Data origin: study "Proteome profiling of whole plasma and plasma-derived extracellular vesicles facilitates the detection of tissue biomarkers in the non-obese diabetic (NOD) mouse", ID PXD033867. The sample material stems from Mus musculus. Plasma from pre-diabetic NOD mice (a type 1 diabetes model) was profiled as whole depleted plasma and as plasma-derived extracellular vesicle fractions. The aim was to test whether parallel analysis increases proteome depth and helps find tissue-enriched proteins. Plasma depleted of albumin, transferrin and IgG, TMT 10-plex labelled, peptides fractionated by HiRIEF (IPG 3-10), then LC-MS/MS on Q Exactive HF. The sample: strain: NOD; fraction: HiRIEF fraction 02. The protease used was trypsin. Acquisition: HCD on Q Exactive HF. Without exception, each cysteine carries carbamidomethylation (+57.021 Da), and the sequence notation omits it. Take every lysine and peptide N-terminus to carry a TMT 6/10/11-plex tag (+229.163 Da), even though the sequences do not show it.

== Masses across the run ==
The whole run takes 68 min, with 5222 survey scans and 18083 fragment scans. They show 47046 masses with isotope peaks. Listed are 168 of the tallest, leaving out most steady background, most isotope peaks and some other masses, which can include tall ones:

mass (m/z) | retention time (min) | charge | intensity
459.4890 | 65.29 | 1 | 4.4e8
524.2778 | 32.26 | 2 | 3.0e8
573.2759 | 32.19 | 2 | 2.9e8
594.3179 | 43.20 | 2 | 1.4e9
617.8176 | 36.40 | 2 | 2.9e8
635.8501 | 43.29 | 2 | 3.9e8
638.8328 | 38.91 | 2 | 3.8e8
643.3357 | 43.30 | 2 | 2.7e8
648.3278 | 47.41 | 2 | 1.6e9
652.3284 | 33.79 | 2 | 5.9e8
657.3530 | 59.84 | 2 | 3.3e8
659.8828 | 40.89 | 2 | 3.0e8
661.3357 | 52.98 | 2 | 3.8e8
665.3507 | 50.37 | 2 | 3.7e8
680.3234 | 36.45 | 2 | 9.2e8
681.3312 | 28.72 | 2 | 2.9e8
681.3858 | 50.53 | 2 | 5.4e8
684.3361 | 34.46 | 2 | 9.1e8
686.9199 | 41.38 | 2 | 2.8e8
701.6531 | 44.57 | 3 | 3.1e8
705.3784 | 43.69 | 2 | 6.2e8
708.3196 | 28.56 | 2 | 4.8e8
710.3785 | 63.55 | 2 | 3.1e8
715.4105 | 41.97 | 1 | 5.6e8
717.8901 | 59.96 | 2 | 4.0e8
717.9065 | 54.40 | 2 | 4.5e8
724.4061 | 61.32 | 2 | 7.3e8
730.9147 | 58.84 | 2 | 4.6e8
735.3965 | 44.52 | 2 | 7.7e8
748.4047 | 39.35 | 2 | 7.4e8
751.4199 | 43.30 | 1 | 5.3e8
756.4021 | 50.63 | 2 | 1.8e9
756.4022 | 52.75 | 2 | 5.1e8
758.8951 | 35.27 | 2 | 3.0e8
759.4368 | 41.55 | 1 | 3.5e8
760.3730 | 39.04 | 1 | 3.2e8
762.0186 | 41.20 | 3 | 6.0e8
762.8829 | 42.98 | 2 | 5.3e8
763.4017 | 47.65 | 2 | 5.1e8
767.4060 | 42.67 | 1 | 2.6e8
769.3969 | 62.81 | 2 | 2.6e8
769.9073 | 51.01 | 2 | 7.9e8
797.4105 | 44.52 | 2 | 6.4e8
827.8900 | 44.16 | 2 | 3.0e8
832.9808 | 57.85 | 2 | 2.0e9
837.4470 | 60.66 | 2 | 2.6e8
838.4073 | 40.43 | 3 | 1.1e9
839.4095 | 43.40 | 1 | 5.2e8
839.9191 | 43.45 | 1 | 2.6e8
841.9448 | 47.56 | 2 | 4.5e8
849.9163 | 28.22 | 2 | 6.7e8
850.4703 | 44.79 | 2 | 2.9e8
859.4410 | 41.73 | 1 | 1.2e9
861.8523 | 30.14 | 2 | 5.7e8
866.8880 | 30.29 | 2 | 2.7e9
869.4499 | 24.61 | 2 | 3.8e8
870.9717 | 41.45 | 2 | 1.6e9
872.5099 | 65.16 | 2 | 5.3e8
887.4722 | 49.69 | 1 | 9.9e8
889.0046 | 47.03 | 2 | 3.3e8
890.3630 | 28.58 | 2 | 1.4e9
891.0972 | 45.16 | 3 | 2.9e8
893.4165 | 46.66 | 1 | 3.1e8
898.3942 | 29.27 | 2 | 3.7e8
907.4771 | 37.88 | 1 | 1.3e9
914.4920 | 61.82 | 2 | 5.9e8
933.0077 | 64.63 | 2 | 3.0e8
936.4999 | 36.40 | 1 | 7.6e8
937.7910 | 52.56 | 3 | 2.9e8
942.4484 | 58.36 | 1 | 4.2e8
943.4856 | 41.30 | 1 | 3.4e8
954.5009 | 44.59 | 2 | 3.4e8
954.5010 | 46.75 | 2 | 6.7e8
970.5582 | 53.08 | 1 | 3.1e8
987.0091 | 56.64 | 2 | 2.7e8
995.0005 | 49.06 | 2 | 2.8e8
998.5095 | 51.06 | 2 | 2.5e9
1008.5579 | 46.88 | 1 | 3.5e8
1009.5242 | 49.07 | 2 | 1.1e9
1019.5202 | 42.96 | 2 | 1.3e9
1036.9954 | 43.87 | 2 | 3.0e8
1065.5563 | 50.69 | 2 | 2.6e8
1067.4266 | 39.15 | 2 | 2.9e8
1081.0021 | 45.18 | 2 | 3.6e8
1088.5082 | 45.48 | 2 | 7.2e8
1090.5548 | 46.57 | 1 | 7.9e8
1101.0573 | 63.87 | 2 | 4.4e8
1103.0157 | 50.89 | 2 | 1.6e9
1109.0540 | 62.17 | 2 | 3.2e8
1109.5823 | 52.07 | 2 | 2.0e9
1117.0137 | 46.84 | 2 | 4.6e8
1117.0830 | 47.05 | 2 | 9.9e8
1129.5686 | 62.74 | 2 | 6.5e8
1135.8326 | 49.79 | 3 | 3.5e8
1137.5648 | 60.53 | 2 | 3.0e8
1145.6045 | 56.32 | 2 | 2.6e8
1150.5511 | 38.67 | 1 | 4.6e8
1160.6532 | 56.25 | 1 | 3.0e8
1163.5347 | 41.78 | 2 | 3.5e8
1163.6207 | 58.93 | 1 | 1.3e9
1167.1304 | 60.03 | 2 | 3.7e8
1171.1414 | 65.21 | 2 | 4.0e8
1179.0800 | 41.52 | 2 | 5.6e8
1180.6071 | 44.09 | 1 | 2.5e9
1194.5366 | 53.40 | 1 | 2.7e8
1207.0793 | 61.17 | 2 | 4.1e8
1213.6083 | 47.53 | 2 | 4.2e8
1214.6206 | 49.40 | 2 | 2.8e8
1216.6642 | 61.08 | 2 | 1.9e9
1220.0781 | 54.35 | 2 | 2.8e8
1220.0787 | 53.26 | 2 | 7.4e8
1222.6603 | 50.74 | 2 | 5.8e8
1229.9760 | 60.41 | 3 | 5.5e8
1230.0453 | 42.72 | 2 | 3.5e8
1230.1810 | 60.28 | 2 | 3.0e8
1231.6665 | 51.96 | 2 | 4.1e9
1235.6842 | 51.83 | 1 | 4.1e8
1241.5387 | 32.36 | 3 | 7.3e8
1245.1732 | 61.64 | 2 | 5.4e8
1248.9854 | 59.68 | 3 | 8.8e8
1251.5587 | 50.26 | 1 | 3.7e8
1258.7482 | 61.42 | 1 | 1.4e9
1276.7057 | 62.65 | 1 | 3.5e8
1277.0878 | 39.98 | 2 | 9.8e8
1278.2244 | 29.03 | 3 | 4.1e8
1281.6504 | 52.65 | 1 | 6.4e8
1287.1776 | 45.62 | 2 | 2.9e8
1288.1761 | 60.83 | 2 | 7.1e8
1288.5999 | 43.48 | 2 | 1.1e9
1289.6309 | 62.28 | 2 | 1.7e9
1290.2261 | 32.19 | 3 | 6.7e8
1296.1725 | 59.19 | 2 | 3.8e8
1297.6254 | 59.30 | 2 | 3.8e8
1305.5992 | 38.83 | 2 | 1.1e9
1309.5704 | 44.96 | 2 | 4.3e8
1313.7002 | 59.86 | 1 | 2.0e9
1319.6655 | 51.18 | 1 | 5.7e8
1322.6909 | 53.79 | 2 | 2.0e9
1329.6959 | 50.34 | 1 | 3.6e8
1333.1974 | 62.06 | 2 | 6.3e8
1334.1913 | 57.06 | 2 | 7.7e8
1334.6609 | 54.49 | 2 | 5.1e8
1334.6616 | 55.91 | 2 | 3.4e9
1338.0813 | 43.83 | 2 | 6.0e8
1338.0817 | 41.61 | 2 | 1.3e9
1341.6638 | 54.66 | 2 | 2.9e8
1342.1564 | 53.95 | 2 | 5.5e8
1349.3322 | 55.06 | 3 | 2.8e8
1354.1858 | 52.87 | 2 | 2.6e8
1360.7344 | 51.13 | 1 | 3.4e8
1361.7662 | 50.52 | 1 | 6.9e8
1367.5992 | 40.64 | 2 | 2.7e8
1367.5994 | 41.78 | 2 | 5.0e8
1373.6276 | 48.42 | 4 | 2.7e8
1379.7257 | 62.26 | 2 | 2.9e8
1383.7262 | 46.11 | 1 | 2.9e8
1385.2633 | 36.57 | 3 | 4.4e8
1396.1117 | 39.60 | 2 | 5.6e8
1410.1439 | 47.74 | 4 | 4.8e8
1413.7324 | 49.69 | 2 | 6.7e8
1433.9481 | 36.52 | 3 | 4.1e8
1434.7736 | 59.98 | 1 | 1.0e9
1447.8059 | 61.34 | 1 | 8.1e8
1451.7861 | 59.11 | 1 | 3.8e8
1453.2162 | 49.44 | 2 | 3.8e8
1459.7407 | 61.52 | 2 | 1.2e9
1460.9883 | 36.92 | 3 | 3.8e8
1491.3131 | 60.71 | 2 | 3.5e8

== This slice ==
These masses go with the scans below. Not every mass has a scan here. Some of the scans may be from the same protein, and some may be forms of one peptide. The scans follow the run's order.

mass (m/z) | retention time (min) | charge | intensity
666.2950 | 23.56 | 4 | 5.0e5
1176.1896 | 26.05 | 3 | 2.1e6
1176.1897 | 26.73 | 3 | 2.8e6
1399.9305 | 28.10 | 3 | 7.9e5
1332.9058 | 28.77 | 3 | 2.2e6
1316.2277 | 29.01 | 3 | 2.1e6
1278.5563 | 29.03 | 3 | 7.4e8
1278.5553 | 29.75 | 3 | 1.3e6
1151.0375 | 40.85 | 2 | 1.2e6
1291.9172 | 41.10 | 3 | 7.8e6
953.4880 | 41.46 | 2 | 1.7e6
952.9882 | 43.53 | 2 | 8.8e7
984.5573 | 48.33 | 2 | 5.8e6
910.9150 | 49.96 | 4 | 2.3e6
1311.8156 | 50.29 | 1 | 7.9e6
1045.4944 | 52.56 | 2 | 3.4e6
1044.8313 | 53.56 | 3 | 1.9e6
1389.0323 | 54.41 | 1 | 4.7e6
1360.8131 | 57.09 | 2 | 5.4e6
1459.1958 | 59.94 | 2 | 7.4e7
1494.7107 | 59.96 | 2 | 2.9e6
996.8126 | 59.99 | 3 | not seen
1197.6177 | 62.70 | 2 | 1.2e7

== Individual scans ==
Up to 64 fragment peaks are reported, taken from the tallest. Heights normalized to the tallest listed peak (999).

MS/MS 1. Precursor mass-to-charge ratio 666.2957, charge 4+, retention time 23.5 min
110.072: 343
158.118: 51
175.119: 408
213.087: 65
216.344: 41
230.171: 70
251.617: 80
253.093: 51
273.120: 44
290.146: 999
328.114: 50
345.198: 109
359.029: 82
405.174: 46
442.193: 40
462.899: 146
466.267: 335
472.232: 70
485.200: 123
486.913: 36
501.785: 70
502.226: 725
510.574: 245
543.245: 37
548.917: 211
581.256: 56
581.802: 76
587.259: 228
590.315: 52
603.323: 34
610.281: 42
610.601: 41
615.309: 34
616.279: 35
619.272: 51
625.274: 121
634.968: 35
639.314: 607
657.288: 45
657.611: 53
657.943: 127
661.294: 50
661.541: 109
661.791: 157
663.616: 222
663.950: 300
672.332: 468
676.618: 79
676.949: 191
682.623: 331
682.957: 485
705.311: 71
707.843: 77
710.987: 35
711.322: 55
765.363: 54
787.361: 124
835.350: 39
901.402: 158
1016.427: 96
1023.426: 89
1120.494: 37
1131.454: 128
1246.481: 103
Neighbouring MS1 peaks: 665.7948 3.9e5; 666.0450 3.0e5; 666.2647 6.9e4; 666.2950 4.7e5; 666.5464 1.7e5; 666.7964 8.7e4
Matched peaks: H immonium 110.072, y1+ 175.119, internal PD 213.087, cleaved tag 230.171, y4++ 251.617, internal DH 253.093, y2-NH3+ 273.120, y2+ 290.146, internal PDD 328.114, b1+ 345.198, y3+ 405.174, b5++ 466.267, b9+++ 472.232, y4-NH3+ 485.200, b6++ 501.785, y4+ 502.226, b10+++ 510.574, b11+++ 548.917, b7++ 581.802, b12+++ 587.259, y5+ 615.309, b13+++ 625.274, b8++ 639.314, prec-H2O++++ 661.294, prec-NH3++++ 661.541, prec-NH3++++ isotope 661.791, b14+++ 663.616, b14+++ isotope 663.950, y6+ 672.332, b15+++ 682.623, b15+++ isotope 682.957, b9++ 707.843, b10++ 765.363, y7+ 787.361, y8+ 901.402, y9+ 1016.427, b15++ 1023.426, y10+ 1131.454, y11+ 1246.481
Putative peptide: DGKGDACDHDDDNDGIPDDR via the M+2 peak (very high)
Protein: Thrombospondin-1 (Thbs1, P35441)

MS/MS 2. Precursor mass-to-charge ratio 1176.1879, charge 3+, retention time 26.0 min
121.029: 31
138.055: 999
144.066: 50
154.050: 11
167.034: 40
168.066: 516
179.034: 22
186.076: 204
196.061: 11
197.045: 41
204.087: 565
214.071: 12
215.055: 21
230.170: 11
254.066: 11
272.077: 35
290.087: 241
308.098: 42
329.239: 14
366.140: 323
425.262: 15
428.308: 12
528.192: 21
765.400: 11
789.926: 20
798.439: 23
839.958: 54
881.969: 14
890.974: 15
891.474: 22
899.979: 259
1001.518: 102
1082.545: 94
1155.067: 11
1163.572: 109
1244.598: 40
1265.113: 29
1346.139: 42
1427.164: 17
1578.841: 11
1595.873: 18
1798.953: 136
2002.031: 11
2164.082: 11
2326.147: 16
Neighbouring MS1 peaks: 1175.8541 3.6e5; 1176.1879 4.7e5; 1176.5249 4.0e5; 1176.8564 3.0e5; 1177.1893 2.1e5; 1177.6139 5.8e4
Matched peaks: HexNAc fragment oxonium 138.055, HexNAc fragment oxonium 144.066, HexNAc-2H2O oxonium 168.066, HexNAc-H2O oxonium 186.076, HexNAc oxonium 204.087, cleaved tag 230.170, NeuGc-H2O oxonium 290.087, NeuGc oxonium 308.098, b1+ 329.239, HexHexNAc oxonium 366.140, y3+ 425.262, b2+ 428.308, Hex2HexNAc oxonium 528.192, y7+ 765.400, Y0++ 798.439, Y1++ 899.979, Y2++ 1001.518, Y3++ 1082.545, Y4++ 1163.572, Y5++ 1244.598, Y0+ 1595.873, Y1+ 1798.953, Y2+ 2002.031, Y3+ 2164.082, Y4+ 2326.147
Putative peptide: VVN(HexNAc4Hex5NeuGc1)STTGPGEHLR via the M+1 peak (high)
Protein: Thrombospondin-1 (Thbs1, P35441)

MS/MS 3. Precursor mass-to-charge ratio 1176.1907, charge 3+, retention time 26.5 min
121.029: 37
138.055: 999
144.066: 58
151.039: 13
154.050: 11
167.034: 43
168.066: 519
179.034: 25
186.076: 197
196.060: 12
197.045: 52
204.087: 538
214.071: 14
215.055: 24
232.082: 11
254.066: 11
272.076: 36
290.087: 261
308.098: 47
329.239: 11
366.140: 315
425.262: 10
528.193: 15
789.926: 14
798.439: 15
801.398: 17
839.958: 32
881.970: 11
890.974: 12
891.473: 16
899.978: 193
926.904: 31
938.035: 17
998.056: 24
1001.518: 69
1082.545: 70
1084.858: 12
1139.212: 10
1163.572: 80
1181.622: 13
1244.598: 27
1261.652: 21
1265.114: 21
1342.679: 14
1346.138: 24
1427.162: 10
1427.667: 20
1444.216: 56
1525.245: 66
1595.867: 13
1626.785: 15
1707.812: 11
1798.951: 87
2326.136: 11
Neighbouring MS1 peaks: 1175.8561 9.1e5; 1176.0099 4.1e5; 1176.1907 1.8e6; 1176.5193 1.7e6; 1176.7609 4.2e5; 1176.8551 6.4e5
Matched peaks: no assignments
Putative peptide: unknown

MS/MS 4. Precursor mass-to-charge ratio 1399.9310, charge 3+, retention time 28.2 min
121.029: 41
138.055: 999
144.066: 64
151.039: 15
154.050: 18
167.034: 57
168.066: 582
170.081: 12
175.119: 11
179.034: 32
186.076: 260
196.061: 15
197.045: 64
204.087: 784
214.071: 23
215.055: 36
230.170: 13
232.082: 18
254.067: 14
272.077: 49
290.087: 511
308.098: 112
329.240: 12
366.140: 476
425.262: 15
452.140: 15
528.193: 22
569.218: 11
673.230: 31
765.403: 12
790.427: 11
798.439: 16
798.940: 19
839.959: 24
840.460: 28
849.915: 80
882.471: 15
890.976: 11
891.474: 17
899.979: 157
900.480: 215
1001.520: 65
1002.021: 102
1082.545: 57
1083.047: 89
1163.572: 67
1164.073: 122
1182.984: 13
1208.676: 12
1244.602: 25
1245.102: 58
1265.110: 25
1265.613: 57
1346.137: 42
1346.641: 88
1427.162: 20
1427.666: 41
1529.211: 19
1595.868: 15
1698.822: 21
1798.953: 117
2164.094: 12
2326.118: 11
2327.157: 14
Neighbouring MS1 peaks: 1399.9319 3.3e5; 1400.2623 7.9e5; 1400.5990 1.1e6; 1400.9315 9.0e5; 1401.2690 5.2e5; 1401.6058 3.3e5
Matched peaks: HexNAc fragment oxonium 138.055, HexNAc fragment oxonium 144.066, HexNAc-2H2O oxonium 168.066, y1+ 175.119, HexNAc-H2O oxonium 186.076, HexNAc oxonium 204.087, cleaved tag 230.170, NeuGc-H2O oxonium 290.087, NeuGc oxonium 308.098, b1+ 329.240, HexHexNAc oxonium 366.140, y3+ 425.262, Hex2HexNAc oxonium 528.193, y7+ 765.403, Y0++ 798.439, Y0++ isotope 798.940, Y1++ 899.979, Y1++ isotope 900.480, Y2++ 1001.520, Y2++ isotope 1002.021, Y3++ 1082.545, Y3++ isotope 1083.047, Y4++ 1163.572, Y4++ isotope 1164.073, Y5++ 1244.602, Y5++ isotope 1245.102, Y0+ 1595.868, Y1+ 1798.953, Y3+ 2164.094, Y4+ 2326.118
Putative peptide: VVN(HexNAc5Hex6NeuGc2)STTGPGEHLR (high)
Protein: Thrombospondin-1 (Thbs1, P35441)

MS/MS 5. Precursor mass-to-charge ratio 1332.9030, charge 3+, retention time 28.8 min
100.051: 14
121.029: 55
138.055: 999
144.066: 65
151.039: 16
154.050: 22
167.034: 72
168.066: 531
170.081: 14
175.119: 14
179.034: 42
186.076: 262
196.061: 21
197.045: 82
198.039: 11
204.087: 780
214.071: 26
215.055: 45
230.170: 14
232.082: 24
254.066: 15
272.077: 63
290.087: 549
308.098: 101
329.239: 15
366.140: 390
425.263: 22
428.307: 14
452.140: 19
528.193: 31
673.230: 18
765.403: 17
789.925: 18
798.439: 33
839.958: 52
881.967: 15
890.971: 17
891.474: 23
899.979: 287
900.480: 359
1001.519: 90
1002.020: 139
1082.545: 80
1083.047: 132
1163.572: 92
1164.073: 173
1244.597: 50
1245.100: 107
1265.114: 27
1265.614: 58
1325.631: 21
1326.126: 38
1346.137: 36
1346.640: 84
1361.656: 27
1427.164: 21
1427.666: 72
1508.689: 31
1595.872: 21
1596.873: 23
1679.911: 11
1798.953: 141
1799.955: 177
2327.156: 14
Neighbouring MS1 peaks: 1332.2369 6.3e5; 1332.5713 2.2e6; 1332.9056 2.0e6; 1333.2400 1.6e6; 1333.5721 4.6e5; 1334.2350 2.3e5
Matched peaks: HexNAc fragment oxonium 138.055, HexNAc fragment oxonium 144.066, HexNAc-2H2O oxonium 168.066, y1+ 175.119, HexNAc-H2O oxonium 186.076, HexNAc oxonium 204.087, cleaved tag 230.170, NeuGc-H2O oxonium 290.087, NeuGc oxonium 308.098, b1+ 329.239, HexHexNAc oxonium 366.140, y3+ 425.263, b2+ 428.307, Hex2HexNAc oxonium 528.193, y7+ 765.403, Y0++ 798.439, Y1++ 899.979, Y1++ isotope 900.480, Y2++ 1001.519, Y2++ isotope 1002.020, Y3++ 1082.545, Y3++ isotope 1083.047, Y4++ 1163.572, Y4++ isotope 1164.073, Y5++ 1244.597, Y5++ isotope 1245.100, Y0+ 1595.872, Y0+ isotope 1596.873, Y1+ 1798.953, Y1+ isotope 1799.955
Putative peptide: VVN(HexNAc4Hex6NeuGc2)STTGPGEHLR via the M+2 peak (high)
Protein: Thrombospondin-1 (Thbs1, P35441)

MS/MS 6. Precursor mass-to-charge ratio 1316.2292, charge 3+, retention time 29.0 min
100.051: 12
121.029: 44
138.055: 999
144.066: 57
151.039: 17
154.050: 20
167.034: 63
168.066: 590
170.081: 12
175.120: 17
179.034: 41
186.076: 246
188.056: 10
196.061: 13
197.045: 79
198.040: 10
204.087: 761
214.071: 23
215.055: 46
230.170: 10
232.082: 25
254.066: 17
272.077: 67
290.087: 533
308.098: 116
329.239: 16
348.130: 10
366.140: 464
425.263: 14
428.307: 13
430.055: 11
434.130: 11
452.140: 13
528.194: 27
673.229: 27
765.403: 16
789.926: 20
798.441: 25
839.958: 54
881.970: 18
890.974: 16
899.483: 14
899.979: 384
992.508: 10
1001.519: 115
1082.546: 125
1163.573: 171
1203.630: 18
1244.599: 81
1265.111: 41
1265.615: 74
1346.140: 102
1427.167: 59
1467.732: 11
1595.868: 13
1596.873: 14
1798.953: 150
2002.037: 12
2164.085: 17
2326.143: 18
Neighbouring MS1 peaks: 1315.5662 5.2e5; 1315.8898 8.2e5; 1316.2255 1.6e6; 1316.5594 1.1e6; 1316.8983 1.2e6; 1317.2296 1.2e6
Matched peaks: HexNAc fragment oxonium 138.055, HexNAc fragment oxonium 144.066, HexNAc-2H2O oxonium 168.066, y1+ 175.120, HexNAc-H2O oxonium 186.076, HexNAc oxonium 204.087, cleaved tag 230.170, b1+ 329.239, HexHexNAc oxonium 366.140, y3+ 425.263, b2+ 428.307, Hex2HexNAc oxonium 528.194, y7+ 765.403, Y0++ 798.441, Y1++ 899.979, Y2++ 1001.519, Y3++ 1082.546, Y4++ 1163.573, Y5++ 1244.599, Y0+ 1595.868, Y0+ isotope 1596.873, Y1+ 1798.953, Y2+ 2002.037, Y3+ 2164.085, Y4+ 2326.143
Putative peptide: VVNSTTGPGEHLR carrying about 2351 Da of N-glycan of unsettled composition (high)
Protein: Thrombospondin-1 (Thbs1, P35441)

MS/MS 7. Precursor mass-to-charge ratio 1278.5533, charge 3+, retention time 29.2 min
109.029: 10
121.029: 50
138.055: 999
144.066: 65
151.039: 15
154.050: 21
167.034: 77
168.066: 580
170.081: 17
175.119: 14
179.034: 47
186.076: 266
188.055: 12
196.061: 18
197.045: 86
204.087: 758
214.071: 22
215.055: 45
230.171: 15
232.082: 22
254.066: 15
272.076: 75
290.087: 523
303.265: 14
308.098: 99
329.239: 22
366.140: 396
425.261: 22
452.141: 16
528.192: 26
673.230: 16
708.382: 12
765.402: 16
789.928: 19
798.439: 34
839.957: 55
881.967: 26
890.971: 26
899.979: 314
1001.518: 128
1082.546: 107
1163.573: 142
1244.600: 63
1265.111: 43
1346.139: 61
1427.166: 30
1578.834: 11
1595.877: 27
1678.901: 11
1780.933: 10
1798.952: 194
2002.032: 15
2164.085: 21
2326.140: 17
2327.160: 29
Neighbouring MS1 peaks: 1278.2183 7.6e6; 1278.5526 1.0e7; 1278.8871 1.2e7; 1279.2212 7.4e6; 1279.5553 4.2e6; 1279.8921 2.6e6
Matched peaks: HexNAc fragment oxonium 138.055, HexNAc fragment oxonium 144.066, HexNAc-2H2O oxonium 168.066, y1+ 175.119, HexNAc-H2O oxonium 186.076, HexNAc oxonium 204.087, cleaved tag 230.171, NeuGc-H2O oxonium 290.087, NeuGc oxonium 308.098, b1+ 329.239, HexHexNAc oxonium 366.140, y3+ 425.261, Hex2HexNAc oxonium 528.192, y6+ 708.382, y7+ 765.402, Y0++ 798.439, Y1++ 899.979, Y2++ 1001.518, Y3++ 1082.546, Y4++ 1163.573, Y5++ 1244.600, Y0+ 1595.877, Y1+ 1798.952, Y2+ 2002.032, Y3+ 2164.085, Y4+ 2326.140, Y4+ isotope 2327.160
Putative peptide: VVN(HexNAc4Hex5NeuGc2)STTGPGEHLR via the M+1 peak (high)
Protein: Thrombospondin-1 (Thbs1, P35441)

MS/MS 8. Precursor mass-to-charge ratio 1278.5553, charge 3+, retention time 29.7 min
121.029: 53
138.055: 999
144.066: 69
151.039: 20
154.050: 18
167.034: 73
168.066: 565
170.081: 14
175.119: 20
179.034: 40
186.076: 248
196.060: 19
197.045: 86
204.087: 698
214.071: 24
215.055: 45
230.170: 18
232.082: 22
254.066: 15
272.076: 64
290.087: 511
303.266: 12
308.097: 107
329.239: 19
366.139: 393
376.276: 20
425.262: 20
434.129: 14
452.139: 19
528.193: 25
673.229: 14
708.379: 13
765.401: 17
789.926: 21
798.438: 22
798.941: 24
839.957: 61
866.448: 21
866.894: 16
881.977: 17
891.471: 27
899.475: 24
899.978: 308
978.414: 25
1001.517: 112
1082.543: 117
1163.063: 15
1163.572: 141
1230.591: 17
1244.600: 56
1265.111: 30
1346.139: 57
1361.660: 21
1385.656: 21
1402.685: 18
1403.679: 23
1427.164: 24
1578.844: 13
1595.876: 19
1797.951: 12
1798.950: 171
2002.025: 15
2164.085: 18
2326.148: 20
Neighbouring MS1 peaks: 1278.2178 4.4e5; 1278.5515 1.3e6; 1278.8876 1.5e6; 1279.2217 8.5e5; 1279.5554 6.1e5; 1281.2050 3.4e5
Matched peaks: HexNAc fragment oxonium 138.055, HexNAc fragment oxonium 144.066, HexNAc-2H2O oxonium 168.066, y1+ 175.119, HexNAc-H2O oxonium 186.076, HexNAc oxonium 204.087, cleaved tag 230.170, NeuGc-H2O oxonium 290.087, NeuGc oxonium 308.097, b1+ 329.239, HexHexNAc oxonium 366.139, y3+ 425.262, Hex2HexNAc oxonium 528.193, y6+ 708.379, y7+ 765.401, Y0++ 798.438, Y0++ isotope 798.941, y8+ 866.448, Y1++ 899.978, Y2++ 1001.517, Y3++ 1082.543, Y4++ 1163.572, Y5++ 1244.600, Y0+ 1595.876, Y1+ 1798.950, Y2+ 2002.025, Y3+ 2164.085, Y4+ 2326.148
Putative peptide: VVN(HexNAc4Hex5NeuGc2)STTGPGEHLR via the M+1 peak (high)
Protein: Thrombospondin-1 (Thbs1, P35441)

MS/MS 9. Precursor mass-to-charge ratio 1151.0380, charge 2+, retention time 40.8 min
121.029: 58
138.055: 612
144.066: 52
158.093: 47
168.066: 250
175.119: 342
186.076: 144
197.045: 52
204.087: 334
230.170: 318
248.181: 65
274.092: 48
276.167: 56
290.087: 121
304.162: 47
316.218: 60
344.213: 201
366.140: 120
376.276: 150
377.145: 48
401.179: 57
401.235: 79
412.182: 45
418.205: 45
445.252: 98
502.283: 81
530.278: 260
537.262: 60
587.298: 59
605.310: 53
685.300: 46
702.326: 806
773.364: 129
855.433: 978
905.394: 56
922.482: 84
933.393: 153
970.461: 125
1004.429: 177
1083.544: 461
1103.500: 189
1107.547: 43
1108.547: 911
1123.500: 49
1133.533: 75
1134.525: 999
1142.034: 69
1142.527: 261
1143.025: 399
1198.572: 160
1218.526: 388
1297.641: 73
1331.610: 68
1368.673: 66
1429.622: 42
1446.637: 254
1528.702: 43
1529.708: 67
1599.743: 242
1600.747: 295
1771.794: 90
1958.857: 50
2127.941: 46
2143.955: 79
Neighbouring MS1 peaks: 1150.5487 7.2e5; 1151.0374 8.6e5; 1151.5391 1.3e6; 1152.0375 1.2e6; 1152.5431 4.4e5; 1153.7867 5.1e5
Matched peaks: y1-NH3+ 158.093, y1+ 175.119, cleaved tag 230.170, y2+ 304.162, a1+ 316.218, b1+ 344.213, y3-NH3+ 401.179, b2+ 401.235, y3+ 418.205, a3+ 502.283, b3+ 530.278, b4+ 587.298, b5-NH3+ 685.300, b5+ 702.326, b6+ 773.364, y8+ 855.433, a7+ 905.394, b7+ 933.393, y9+ 970.461, b8+ 1004.429, y10+ 1083.544, b9+ 1103.500, prec-H2O++ 1142.034, prec-NH3++ 1142.527, prec-NH3++ isotope 1143.025, y11+ 1198.572, b10+ 1218.526, y12+ 1297.641, b11+ 1331.610, y13+ 1368.673, b12-NH3+ 1429.622, b12+ 1446.637, y14+ 1528.702, y14+ isotope 1529.708, y15+ 1599.743, y15+ isotope 1600.747, y17+ 1771.794
Putative peptide: NGEGDACAVDIDGD(-h2o)GILNER (high)
Protein: Thrombospondin-1 (Thbs1, P35441)

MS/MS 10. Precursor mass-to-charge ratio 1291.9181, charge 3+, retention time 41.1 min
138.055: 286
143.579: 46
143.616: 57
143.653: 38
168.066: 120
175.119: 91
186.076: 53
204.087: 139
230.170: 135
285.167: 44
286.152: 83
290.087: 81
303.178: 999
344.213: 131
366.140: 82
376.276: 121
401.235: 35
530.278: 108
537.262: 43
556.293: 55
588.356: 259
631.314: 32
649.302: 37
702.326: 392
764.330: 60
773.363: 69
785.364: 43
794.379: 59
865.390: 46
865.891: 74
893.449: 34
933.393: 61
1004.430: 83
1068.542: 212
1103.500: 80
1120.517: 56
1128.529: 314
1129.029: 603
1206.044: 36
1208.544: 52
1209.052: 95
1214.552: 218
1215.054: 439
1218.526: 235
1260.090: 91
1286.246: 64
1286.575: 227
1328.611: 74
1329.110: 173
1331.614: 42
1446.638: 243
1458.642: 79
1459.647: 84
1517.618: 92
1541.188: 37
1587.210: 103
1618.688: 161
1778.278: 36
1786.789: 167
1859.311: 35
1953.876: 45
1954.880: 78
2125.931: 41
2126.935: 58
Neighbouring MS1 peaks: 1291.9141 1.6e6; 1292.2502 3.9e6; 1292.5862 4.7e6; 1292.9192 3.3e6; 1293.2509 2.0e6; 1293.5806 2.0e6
Against scan 9, this peptide measures about 1572.67 Da heavier. Recurring here: scan 9's b6+, b7+, b8+, b9+, b10+, b11+, b12+ and y1+.
Matched peaks: y2-NH3++ 143.579, y1+ 175.119, cleaved tag 230.170, y2-H2O+ 285.167, y2-NH3+ 286.152, y2+ 303.178, b1+ 344.213, b2+ 401.235, b3+ 530.278, y5+ 631.314, b5+ 702.326, b6+ 773.363, y6+ 794.379, y13++ 865.390, y13++ isotope 865.891, y7+ 893.449, b7+ 933.393, b8+ 1004.430, b9+ 1103.500, y18++ 1128.529, y18++ isotope 1129.029, y20-NH3++ 1206.044, b21++ 1208.544, b21++ isotope 1209.052, y20++ 1214.552, y20++ isotope 1215.054, b10+ 1218.526, prec-NH3+++ 1286.246, prec-NH3+++ isotope 1286.575, y22++ 1328.611, y22++ isotope 1329.110, b11+ 1331.614, b12+ 1446.638, y11+ 1458.642, y11+ isotope 1459.647, b14+ 1618.688, b19-H2O+ 2126.935
Putative peptide: NGEGDACAVDIDGDGILNERDNCQYVYNVDQR (very high)
Protein: Thrombospondin-1 (Thbs1, P35441)

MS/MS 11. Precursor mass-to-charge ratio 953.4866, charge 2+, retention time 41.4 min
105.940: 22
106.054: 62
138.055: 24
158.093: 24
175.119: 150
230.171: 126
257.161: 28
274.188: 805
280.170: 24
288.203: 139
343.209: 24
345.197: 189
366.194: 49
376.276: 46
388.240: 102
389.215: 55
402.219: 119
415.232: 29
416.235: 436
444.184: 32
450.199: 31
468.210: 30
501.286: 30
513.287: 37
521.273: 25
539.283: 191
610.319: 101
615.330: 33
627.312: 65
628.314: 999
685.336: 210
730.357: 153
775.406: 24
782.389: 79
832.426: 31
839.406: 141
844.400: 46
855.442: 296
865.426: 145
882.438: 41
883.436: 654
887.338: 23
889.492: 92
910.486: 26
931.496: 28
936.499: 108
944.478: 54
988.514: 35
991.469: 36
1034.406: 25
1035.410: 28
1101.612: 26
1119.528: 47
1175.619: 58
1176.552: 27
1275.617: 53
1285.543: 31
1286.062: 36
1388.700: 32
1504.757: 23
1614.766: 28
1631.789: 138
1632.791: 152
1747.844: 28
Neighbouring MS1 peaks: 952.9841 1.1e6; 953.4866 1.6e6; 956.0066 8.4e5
Matched peaks: y1-NH3+ 158.093, y1+ 175.119, cleaved tag 230.171, y2-NH3+ 257.161, y2+ 274.188, y3+ 389.215, b2+ 402.219, b3+ 501.286, b4+ 615.330, b5+ 730.357, b6+ 844.400, prec-NH3++ 944.478, b7+ 991.469, b8+ 1119.528, y10+ 1175.619, b9+ 1176.552, b10+ 1275.617, b11+ 1388.700, b13-NH3+ 1614.766, b13+ 1631.789, b13+ isotope 1632.791
Putative peptide: GDVNDNFQGVLQN(deam)VR via the M+1 peak (high)
Protein: Thrombospondin-1 (Thbs1, P35441)

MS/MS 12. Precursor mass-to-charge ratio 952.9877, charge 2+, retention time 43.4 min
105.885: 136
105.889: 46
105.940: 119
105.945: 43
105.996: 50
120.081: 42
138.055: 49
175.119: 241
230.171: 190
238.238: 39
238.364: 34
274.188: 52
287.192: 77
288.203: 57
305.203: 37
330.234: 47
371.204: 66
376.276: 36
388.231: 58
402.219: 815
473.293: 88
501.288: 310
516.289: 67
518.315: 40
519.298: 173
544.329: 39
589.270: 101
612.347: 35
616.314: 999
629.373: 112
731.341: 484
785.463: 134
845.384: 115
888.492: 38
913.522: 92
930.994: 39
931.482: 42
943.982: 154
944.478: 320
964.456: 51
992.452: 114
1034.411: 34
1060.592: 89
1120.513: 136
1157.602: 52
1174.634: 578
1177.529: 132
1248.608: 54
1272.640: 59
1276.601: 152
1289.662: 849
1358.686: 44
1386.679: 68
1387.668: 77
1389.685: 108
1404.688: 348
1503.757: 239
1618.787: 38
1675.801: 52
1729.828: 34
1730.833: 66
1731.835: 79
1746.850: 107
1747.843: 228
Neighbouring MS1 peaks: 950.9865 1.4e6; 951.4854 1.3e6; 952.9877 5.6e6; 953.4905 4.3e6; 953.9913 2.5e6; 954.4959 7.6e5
Matched peaks: F immonium 120.081, y1+ 175.119, cleaved tag 230.171, y2+ 274.188, b1+ 287.192, y3-NH3+ 371.204, y3+ 388.231, b2+ 402.219, a3+ 473.293, b3+ 501.288, y4+ 516.289, y5-NH3+ 612.347, b4+ 616.314, y5+ 629.373, b5+ 731.341, y7+ 785.463, b6+ 845.384, y8+ 913.522, prec-H2O++ 943.982, prec-NH3++ 944.478, a7+ 964.456, b7+ 992.452, y9+ 1060.592, b8+ 1120.513, y10-NH3+ 1157.602, y10+ 1174.634, b9+ 1177.529, a10+ 1248.608, y11-NH3+ 1272.640, b10+ 1276.601, y11+ 1289.662, y12-H2O+ 1386.679, y12-NH3+ 1387.668, b11+ 1389.685, y12+ 1404.688, y13+ 1503.757, y14+ 1618.787
Putative peptide: GDVN(deam)DNFQGVLQNVR (very high)
Protein: Thrombospondin-1 (Thbs1, P35441)

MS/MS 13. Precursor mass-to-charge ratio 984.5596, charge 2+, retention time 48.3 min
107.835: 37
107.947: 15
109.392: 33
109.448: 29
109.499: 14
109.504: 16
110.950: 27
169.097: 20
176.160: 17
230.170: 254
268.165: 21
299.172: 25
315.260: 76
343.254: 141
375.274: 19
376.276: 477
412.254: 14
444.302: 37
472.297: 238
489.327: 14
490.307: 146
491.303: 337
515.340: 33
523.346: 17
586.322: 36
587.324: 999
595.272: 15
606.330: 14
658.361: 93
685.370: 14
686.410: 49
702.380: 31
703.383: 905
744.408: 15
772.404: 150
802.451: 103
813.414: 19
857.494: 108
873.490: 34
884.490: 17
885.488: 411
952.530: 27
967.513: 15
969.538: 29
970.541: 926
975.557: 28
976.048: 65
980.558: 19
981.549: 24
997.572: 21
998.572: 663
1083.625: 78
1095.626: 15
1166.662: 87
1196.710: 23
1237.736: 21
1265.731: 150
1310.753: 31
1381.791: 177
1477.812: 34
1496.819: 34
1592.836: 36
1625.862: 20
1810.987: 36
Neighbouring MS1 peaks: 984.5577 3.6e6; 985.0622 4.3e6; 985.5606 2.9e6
Matched peaks: internal PA 169.097, cleaved tag 230.170, internal PAV 268.165, internal ANL 299.172, a1+ 315.260, b1+ 343.254, y1+ 376.276, internal ANLI 412.254, a2+ 444.302, b2+ 472.297, y2+ 491.303, b3+ 587.324, internal PAVPDD 595.272, y3+ 606.330, b4+ 658.361, y4-H2O+ 685.370, y4+ 703.383, a5+ 744.408, b5+ 772.404, y5+ 802.451, a6+ 857.494, y6+ 873.490, b6+ 885.488, y7-H2O+ 952.530, y7+ 970.541, prec-H2O++ 975.557, prec-NH3++ 976.048, b7-H2O+ 980.558, b7-NH3+ 981.549, b7+ 998.572, y8+ 1083.625, b8+ 1095.626, b9+ 1166.662, y9+ 1196.710, a10+ 1237.736, b10+ 1265.731, y10+ 1310.753, y11+ 1381.791, b12+ 1477.812, y12+ 1496.819, b13+ 1592.836, y13+ 1625.862
Putative peptide: IEN(deam)ANLIPAVPDDK (very high)
Protein: Thrombospondin-1 (Thbs1, P35441)

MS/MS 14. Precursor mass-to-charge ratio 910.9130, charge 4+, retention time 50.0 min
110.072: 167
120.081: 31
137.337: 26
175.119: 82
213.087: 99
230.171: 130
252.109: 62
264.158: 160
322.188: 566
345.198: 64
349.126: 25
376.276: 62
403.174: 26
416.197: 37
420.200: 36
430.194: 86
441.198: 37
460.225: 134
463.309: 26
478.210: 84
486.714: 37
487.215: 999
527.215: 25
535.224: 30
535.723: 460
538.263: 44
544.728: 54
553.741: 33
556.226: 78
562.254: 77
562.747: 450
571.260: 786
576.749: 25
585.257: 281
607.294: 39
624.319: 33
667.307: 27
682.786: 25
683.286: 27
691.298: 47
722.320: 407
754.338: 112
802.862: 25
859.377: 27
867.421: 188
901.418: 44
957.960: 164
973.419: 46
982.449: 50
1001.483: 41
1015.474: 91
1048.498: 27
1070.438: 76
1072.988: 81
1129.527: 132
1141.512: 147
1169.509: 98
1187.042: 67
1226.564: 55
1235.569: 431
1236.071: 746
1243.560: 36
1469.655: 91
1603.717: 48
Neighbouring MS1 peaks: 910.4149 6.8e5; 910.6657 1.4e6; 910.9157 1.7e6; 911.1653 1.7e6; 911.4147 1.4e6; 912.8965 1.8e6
Matched peaks: H immonium 110.072, F immonium 120.081, y1+ 175.119, cleaved tag 230.171, b1+ 345.198, b5++ 430.194, internal PDID 441.198, b2+ 460.225, b7-H2O++ 535.723, b7++ 544.728, internal PDIDD 556.226, b8-H2O++ 585.257, b3+ 607.294, b10-H2O++ 691.298, b4+ 722.320, b5+ 859.377, b7-H2O+ 1070.438, b8-H2O+ 1169.509
Putative peptide: DDFDHDNVPDIDDICPENFDISETDFRR (high)
Protein: Thrombospondin-1 (Thbs1, P35441)

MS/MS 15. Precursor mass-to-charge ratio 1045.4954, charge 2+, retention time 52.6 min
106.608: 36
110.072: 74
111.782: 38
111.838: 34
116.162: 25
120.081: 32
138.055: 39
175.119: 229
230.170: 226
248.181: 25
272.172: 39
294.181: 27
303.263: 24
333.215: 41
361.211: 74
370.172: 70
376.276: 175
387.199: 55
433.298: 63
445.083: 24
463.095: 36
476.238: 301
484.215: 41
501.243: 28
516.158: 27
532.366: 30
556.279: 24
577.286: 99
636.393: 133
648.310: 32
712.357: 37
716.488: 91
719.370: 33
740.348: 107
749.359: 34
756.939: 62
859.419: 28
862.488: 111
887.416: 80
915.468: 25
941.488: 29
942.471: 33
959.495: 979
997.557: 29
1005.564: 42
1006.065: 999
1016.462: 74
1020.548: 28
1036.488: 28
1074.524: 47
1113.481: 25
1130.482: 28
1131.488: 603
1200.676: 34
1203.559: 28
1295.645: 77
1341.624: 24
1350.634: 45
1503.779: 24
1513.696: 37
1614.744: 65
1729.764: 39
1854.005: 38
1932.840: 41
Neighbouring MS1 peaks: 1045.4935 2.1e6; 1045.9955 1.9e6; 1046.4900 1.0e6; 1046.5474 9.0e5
Matched peaks: F immonium 120.081, y1+ 175.119, cleaved tag 230.170, a1+ 333.215, b1+ 361.211, y3-NH3+ 370.172, y3+ 387.199, b2+ 476.238, y4-NH3+ 484.215, y4+ 501.243, b3+ 577.286, y5+ 648.310, a4+ 712.357, b4+ 740.348, y6+ 749.359, a5+ 859.419, b5+ 887.416, y8-H2O+ 941.488, y8-NH3+ 942.471, y8+ 959.495, b6+ 1016.462, prec-H2O++ 1036.488, y9+ 1074.524, b7-H2O+ 1113.481, b7+ 1131.488, y10+ 1203.559, b9+ 1341.624, y11+ 1350.634, y12+ 1513.696, y13+ 1614.744, y14+ 1729.764
Putative peptide: MDTYFEDPLTFNPDR (very high)
Protein: Cholesterol 24-hydroxylase (Cyp46a1, Q9WVK8)

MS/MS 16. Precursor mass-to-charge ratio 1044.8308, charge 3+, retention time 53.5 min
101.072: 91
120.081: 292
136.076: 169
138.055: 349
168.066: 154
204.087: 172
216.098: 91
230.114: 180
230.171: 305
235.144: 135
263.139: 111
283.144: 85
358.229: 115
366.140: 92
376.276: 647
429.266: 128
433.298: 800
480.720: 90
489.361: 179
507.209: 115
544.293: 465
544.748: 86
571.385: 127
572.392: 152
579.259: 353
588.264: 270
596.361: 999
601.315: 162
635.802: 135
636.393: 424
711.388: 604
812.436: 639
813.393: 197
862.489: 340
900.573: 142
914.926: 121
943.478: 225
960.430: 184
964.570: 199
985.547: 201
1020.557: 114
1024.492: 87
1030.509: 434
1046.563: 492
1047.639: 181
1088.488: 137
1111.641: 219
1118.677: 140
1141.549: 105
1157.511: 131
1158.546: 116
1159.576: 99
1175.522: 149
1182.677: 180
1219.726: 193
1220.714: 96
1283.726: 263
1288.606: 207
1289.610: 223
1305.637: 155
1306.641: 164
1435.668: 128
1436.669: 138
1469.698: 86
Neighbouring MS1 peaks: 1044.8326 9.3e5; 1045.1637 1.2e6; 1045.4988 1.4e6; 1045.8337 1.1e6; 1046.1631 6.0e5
Matched peaks: Q immonium 101.072, F immonium 120.081, Y immonium 136.076, internal QS 216.098, internal TQ 230.114, cleaved tag 230.171, b1+ 358.229, y1+ 376.276, b2+ 429.266, y2+ 433.298, b3+ 544.293, y3+ 596.361, b4+ 601.315, y4+ 711.388, y5+ 812.436, b6+ 813.393, y6+ 943.478, b7+ 960.430, b8-CH4SO+ 1024.492, y7+ 1030.509, b8+ 1088.488, y8-NH3+ 1141.549, b9-H2O+ 1157.511, b9+ 1175.522, b10+ 1288.606, b10+ isotope 1289.610, y9+ 1305.637, y9+ isotope 1306.641, b11+ 1435.668, b11+ isotope 1436.669
Putative peptide: QADGPDM(ox)QSLFTQYFQSMTDYGK (very high)
Protein: Apolipoprotein A-II (Apoa2, P09813)

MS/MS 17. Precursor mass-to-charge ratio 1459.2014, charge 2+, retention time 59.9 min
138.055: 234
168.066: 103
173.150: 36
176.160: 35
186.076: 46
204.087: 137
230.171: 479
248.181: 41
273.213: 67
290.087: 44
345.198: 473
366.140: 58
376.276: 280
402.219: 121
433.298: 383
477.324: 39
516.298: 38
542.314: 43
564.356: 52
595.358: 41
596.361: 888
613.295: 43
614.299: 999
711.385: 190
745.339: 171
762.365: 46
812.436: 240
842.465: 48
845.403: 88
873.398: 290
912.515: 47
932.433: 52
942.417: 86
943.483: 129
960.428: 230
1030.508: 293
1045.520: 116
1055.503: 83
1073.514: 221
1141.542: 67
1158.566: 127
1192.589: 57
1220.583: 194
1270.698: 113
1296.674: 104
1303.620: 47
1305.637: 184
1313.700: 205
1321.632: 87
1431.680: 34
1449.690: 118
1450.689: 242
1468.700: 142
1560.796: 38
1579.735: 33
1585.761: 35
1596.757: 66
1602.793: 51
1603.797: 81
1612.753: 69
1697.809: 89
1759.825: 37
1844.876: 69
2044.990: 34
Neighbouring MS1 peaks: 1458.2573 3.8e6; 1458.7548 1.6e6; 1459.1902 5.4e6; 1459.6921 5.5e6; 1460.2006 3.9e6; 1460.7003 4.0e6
Compared with scan 16, this peptide measures about 215.08 Da lighter. The peaks in common include scan 16's y1+, y2+, y3+, y4+, y5+, y6+, y7+ and y9+. Shifted by that mass: scan 16's b7+ to 745.339 (b5+ here), b8+ to 873.398 (b6+ here), b9+ to 960.428 (b7+ here), b10+ to 1073.514 (b8+ here), b11+ to 1220.583 (b9+ here).
Matched peaks: cleaved tag 230.171, b1+ 345.198, y1+ 376.276, b2+ 402.219, y2+ 433.298, y3+ 596.361, b4+ 614.299, y4+ 711.385, b5+ 745.339, y5+ 812.436, a6+ 845.403, b6+ 873.398, a7+ 932.433, b7-H2O+ 942.417, y6+ 943.483, b7+ 960.428, y7+ 1030.508, a8+ 1045.520, b8-H2O+ 1055.503, b8+ 1073.514, y8-NH3+ 1141.542, y8+ 1158.566, a9+ 1192.589, b9+ 1220.583, b10-H2O+ 1303.620, y9+ 1305.637, b10+ 1321.632, b11-H2O+ 1431.680, b11+ 1449.690, prec-NH3++ 1450.689, y10+ 1468.700, y11-NH3+ 1579.735, y11+ 1596.757, b12+ 1612.753, y12+ 1697.809, b13+ 1759.825, y13+ 1844.876, y15+ 2044.990
Putative peptide: DGPDMQSLFTQYFQSMTDYGK (very high)
Protein: Apolipoprotein A-II (Apoa2, P09813)

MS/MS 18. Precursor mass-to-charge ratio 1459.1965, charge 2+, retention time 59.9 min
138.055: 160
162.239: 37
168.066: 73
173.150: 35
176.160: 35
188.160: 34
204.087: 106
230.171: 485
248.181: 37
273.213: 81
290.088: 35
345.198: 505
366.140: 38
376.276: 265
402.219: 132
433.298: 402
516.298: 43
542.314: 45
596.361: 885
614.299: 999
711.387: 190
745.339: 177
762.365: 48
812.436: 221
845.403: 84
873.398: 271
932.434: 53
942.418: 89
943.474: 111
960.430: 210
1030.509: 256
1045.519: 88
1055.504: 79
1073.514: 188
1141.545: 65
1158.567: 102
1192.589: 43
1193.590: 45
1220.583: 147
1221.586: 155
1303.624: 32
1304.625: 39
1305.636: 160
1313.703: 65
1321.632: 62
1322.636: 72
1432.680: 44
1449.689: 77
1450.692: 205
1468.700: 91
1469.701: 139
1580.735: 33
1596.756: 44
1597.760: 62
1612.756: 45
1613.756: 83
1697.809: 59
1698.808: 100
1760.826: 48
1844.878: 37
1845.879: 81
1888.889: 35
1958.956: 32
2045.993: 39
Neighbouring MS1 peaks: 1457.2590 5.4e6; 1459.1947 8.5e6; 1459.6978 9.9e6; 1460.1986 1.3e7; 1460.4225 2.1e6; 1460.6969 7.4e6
The same precursor as scan 17 and at about the same time. The peaks in common include that scan's y6+, y7+, y8+, y9+, y10+, y11+, y12+ and y13+.
Matched peaks: cleaved tag 230.171, b1+ 345.198, y1+ 376.276, b2+ 402.219, y2+ 433.298, y3+ 596.361, b4+ 614.299, y4+ 711.387, b5+ 745.339, y5+ 812.436, a6+ 845.403, b6+ 873.398, a7+ 932.434, b7-H2O+ 942.418, y6+ 943.474, b7+ 960.430, y7+ 1030.509, a8+ 1045.519, b8-H2O+ 1055.504, b8+ 1073.514, y8-NH3+ 1141.545, y8+ 1158.567, a9+ 1192.589, a9+ isotope 1193.590, b9+ 1220.583, b9+ isotope 1221.586, b10-H2O+ 1303.624, b10-H2O+ isotope 1304.625, y9+ 1305.636, b10+ 1321.632, b10+ isotope 1322.636, b11+ 1449.689, prec-NH3++ 1450.692, y10+ 1468.700, y10+ isotope 1469.701, y11+ 1596.756, y11+ isotope 1597.760, b12+ 1612.756, b12+ isotope 1613.756, y12+ 1697.809, y12+ isotope 1698.808, y13+ 1844.878
Putative peptide: DGPDMQSLFTQYFQSMTDYGK (very high)
Protein: Apolipoprotein A-II (Apoa2, P09813)

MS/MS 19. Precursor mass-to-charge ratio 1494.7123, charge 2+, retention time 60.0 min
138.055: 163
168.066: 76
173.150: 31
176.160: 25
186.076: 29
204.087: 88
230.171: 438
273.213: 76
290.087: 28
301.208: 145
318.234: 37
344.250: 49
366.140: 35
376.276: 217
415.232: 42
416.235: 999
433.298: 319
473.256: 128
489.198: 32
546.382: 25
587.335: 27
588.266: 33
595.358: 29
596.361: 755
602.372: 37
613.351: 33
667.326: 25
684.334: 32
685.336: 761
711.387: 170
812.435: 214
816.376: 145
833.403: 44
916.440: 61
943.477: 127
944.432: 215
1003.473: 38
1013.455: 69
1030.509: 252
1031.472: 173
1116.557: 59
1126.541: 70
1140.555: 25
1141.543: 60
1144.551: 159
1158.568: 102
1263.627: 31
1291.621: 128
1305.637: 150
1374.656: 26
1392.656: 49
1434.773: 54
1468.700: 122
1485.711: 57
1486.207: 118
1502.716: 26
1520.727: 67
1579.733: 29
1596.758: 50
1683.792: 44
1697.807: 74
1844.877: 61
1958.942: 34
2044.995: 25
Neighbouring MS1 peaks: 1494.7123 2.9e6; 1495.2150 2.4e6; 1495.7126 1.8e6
Against scan 17, the neutral mass is about 71.02 Da heavier. The two peak together, so the shorter may have broken off the longer in the ion source. The peaks in common include that scan's y7+, y8+, y9+, y10+, y11+, y12+, y13+ and y15+. Moved by the same mass: that scan's b4+ to 685.336 (b5+ here), b5+ to 816.376 (b6+ here), b6+ to 944.432 (b7+ here), b7+ to 1031.472 (b8+ here), b8+ to 1144.551 (b9+ here).
Matched peaks: cleaved tag 230.171, a1+ 273.213, b1+ 301.208, y1+ 376.276, b2+ 416.235, y2+ 433.298, b3+ 473.256, y3+ 596.361, b5-H2O+ 667.326, b5+ 685.336, y4+ 711.387, y5+ 812.435, b6+ 816.376, a7+ 916.440, y6+ 943.477, b7+ 944.432, a8+ 1003.473, b8-H2O+ 1013.455, y7+ 1030.509, b8+ 1031.472, a9+ 1116.557, b9-H2O+ 1126.541, y8-H2O+ 1140.555, y8-NH3+ 1141.543, b9+ 1144.551, y8+ 1158.568, a10+ 1263.627, b10+ 1291.621, y9+ 1305.637, b11-H2O+ 1374.656, y10+ 1468.700, prec-H2O++ 1485.711, prec-NH3++ 1486.207, b12-H2O+ 1502.716, b12+ 1520.727, y11-NH3+ 1579.733, y11+ 1596.758, b13+ 1683.792, y12+ 1697.807, y13+ 1844.877, y15+ 2044.995
Putative peptide: ADGPDMQSLFTQYFQSMTDYGK (very high)
Protein: Apolipoprotein A-II (Apoa2, P09813)

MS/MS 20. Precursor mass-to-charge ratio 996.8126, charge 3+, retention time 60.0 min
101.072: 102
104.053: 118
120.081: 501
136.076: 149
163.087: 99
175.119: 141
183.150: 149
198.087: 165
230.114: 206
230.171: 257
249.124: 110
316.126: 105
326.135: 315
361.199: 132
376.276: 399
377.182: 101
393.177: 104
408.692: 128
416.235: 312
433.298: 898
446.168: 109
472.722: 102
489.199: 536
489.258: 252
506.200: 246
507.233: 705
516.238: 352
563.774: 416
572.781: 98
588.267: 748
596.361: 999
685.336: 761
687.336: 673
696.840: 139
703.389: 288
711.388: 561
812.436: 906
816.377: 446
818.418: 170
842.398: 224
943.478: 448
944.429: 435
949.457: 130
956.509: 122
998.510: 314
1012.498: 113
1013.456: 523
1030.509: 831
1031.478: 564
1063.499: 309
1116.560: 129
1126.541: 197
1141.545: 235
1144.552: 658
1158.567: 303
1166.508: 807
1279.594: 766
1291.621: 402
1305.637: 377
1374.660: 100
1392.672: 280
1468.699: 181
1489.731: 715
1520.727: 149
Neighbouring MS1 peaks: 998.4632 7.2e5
The same neutral mass as scan 19, in a different charge state and at about the same time. Shared peaks include scan 19's y3+, y4+, y5+, y6+, y7+, y8+, y9+ and y10+.
Matched peaks: Q immonium 101.072, M immonium 104.053, F immonium 120.081, Y immonium 136.076, internal TQ 230.114, cleaved tag 230.171, internal FT 249.124, y1+ 376.276, internal FTQ 377.182, internal TQY 393.177, b2+ 416.235, y2+ 433.298, y3+ 596.361, b5+ 685.336, y4+ 711.388, y5+ 812.436, b6+ 816.377, y6+ 943.478, b7+ 944.429, y7-H2O+ 1012.498, b8-H2O+ 1013.456, y7+ 1030.509, a9+ 1116.560, b9-H2O+ 1126.541, y8-NH3+ 1141.545, b9+ 1144.552, y8+ 1158.567, b10+ 1291.621, y9+ 1305.637, b11-H2O+ 1374.660, b11+ 1392.672, y10+ 1468.699, b12+ 1520.727
Putative peptide: ADGPDMQSLFTQYFQSMTDYGK (very high)
Protein: Apolipoprotein A-II (Apoa2, P09813)

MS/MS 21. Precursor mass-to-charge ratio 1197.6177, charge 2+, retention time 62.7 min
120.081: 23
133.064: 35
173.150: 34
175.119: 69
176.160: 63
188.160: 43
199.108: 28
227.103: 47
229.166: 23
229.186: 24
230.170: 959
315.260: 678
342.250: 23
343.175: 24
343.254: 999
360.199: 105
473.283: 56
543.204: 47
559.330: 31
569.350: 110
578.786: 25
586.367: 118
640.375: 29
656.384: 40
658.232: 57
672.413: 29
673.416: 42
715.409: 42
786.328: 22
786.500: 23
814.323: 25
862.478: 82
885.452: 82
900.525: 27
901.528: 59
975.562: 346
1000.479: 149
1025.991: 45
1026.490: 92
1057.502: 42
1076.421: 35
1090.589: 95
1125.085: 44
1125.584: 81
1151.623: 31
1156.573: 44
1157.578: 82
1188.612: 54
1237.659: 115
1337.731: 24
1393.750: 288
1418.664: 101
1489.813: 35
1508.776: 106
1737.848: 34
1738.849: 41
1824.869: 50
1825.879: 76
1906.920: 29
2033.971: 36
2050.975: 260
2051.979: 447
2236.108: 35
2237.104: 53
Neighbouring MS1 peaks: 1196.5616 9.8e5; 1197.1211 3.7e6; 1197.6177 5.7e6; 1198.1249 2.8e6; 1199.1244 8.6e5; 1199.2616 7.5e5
Matched peaks: F immonium 120.081, y1+ 175.119, internal PE-CO 199.108, internal PE 227.103, cleaved tag 230.170, a1+ 315.260, y4-NH3+ 343.175, b1+ 343.254, y4+ 360.199, y5+ 473.283, internal PESGGD 543.204, b3+ 569.350, y6+ 586.367, b4+ 656.384, y7+ 715.409, y8+ 862.478, b7+ 885.452, y9+ 975.562, b8+ 1000.479, y20++ 1025.991, y20++ isotope 1026.490, b9+ 1057.502, y10+ 1090.589, b10+ 1156.573, b10+ isotope 1157.578, y11+ 1237.659, y13+ 1393.750, b12+ 1418.664, y14+ 1508.776, y17+ 1737.848, y17+ isotope 1738.849, y18+ 1824.869, y18+ isotope 1825.879, y20+ 2050.975, y20+ isotope 2051.979
Putative peptide: IPESGGDN(deam)GVFDIFELIGGAR via the M+1 peak (high)
Protein: Thrombospondin-1 (Thbs1, P35441)

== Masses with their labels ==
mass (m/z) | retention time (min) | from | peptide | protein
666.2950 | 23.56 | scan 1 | DGKGDACDHDDDNDGIPDDR via the M+2 peak | Thbs1
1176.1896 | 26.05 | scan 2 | VVN(HexNAc4Hex5NeuGc1)STTGPGEHLR via the M+1 peak | Thbs1
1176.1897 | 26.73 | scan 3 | unknown | -
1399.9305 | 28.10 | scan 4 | VVN(HexNAc5Hex6NeuGc2)STTGPGEHLR | Thbs1
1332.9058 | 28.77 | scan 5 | VVN(HexNAc4Hex6NeuGc2)STTGPGEHLR via the M+2 peak | Thbs1
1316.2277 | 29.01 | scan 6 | VVNSTTGPGEHLR plus an N-glycan near 2351 Da; its composition is open | Thbs1
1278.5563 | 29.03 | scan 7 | VVN(HexNAc4Hex5NeuGc2)STTGPGEHLR via the M+1 peak | Thbs1
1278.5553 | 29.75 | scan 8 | VVN(HexNAc4Hex5NeuGc2)STTGPGEHLR via the M+1 peak | Thbs1
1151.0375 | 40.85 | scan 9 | NGEGDACAVDIDGD(-h2o)GILNER | Thbs1
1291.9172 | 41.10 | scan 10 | NGEGDACAVDIDGDGILNERDNCQYVYNVDQR | Thbs1
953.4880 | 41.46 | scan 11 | GDVNDNFQGVLQN(deam)VR via the M+1 peak | Thbs1
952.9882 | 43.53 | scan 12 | GDVN(deam)DNFQGVLQNVR | Thbs1
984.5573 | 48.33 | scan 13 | IEN(deam)ANLIPAVPDDK | Thbs1
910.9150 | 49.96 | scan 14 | DDFDHDNVPDIDDICPENFDISETDFRR | Thbs1
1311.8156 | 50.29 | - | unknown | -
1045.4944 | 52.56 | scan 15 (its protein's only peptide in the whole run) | MDTYFEDPLTFNPDR | Cyp46a1 (rests on one peptide)
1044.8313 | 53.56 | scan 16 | QADGPDM(ox)QSLFTQYFQSMTDYGK | Apoa2
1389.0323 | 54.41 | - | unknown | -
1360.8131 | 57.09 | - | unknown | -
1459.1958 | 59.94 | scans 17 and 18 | DGPDMQSLFTQYFQSMTDYGK | Apoa2
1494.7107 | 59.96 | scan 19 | ADGPDMQSLFTQYFQSMTDYGK | Apoa2
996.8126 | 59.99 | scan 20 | ADGPDMQSLFTQYFQSMTDYGK | Apoa2
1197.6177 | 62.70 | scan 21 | IPESGGDN(deam)GVFDIFELIGGAR via the M+1 peak | Thbs1

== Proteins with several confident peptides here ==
- Scans 1, 2, 4, 5, 6, 7, 8, 9, 10, 11, 12, 13, 14 and 21: 8 peptides of Thrombospondin-1 (Thbs1, P35441). These scans cover residues 21-41, 61-74, 202-216, 791-822, 888-907, 932-959 and 1065-1077 of its 1170 residues.
- Scans 16, 17, 18, 19 and 20: 3 peptides of Apolipoprotein A-II (Apoa2, P09813). These scans cover residues 24-46 of its 102 residues.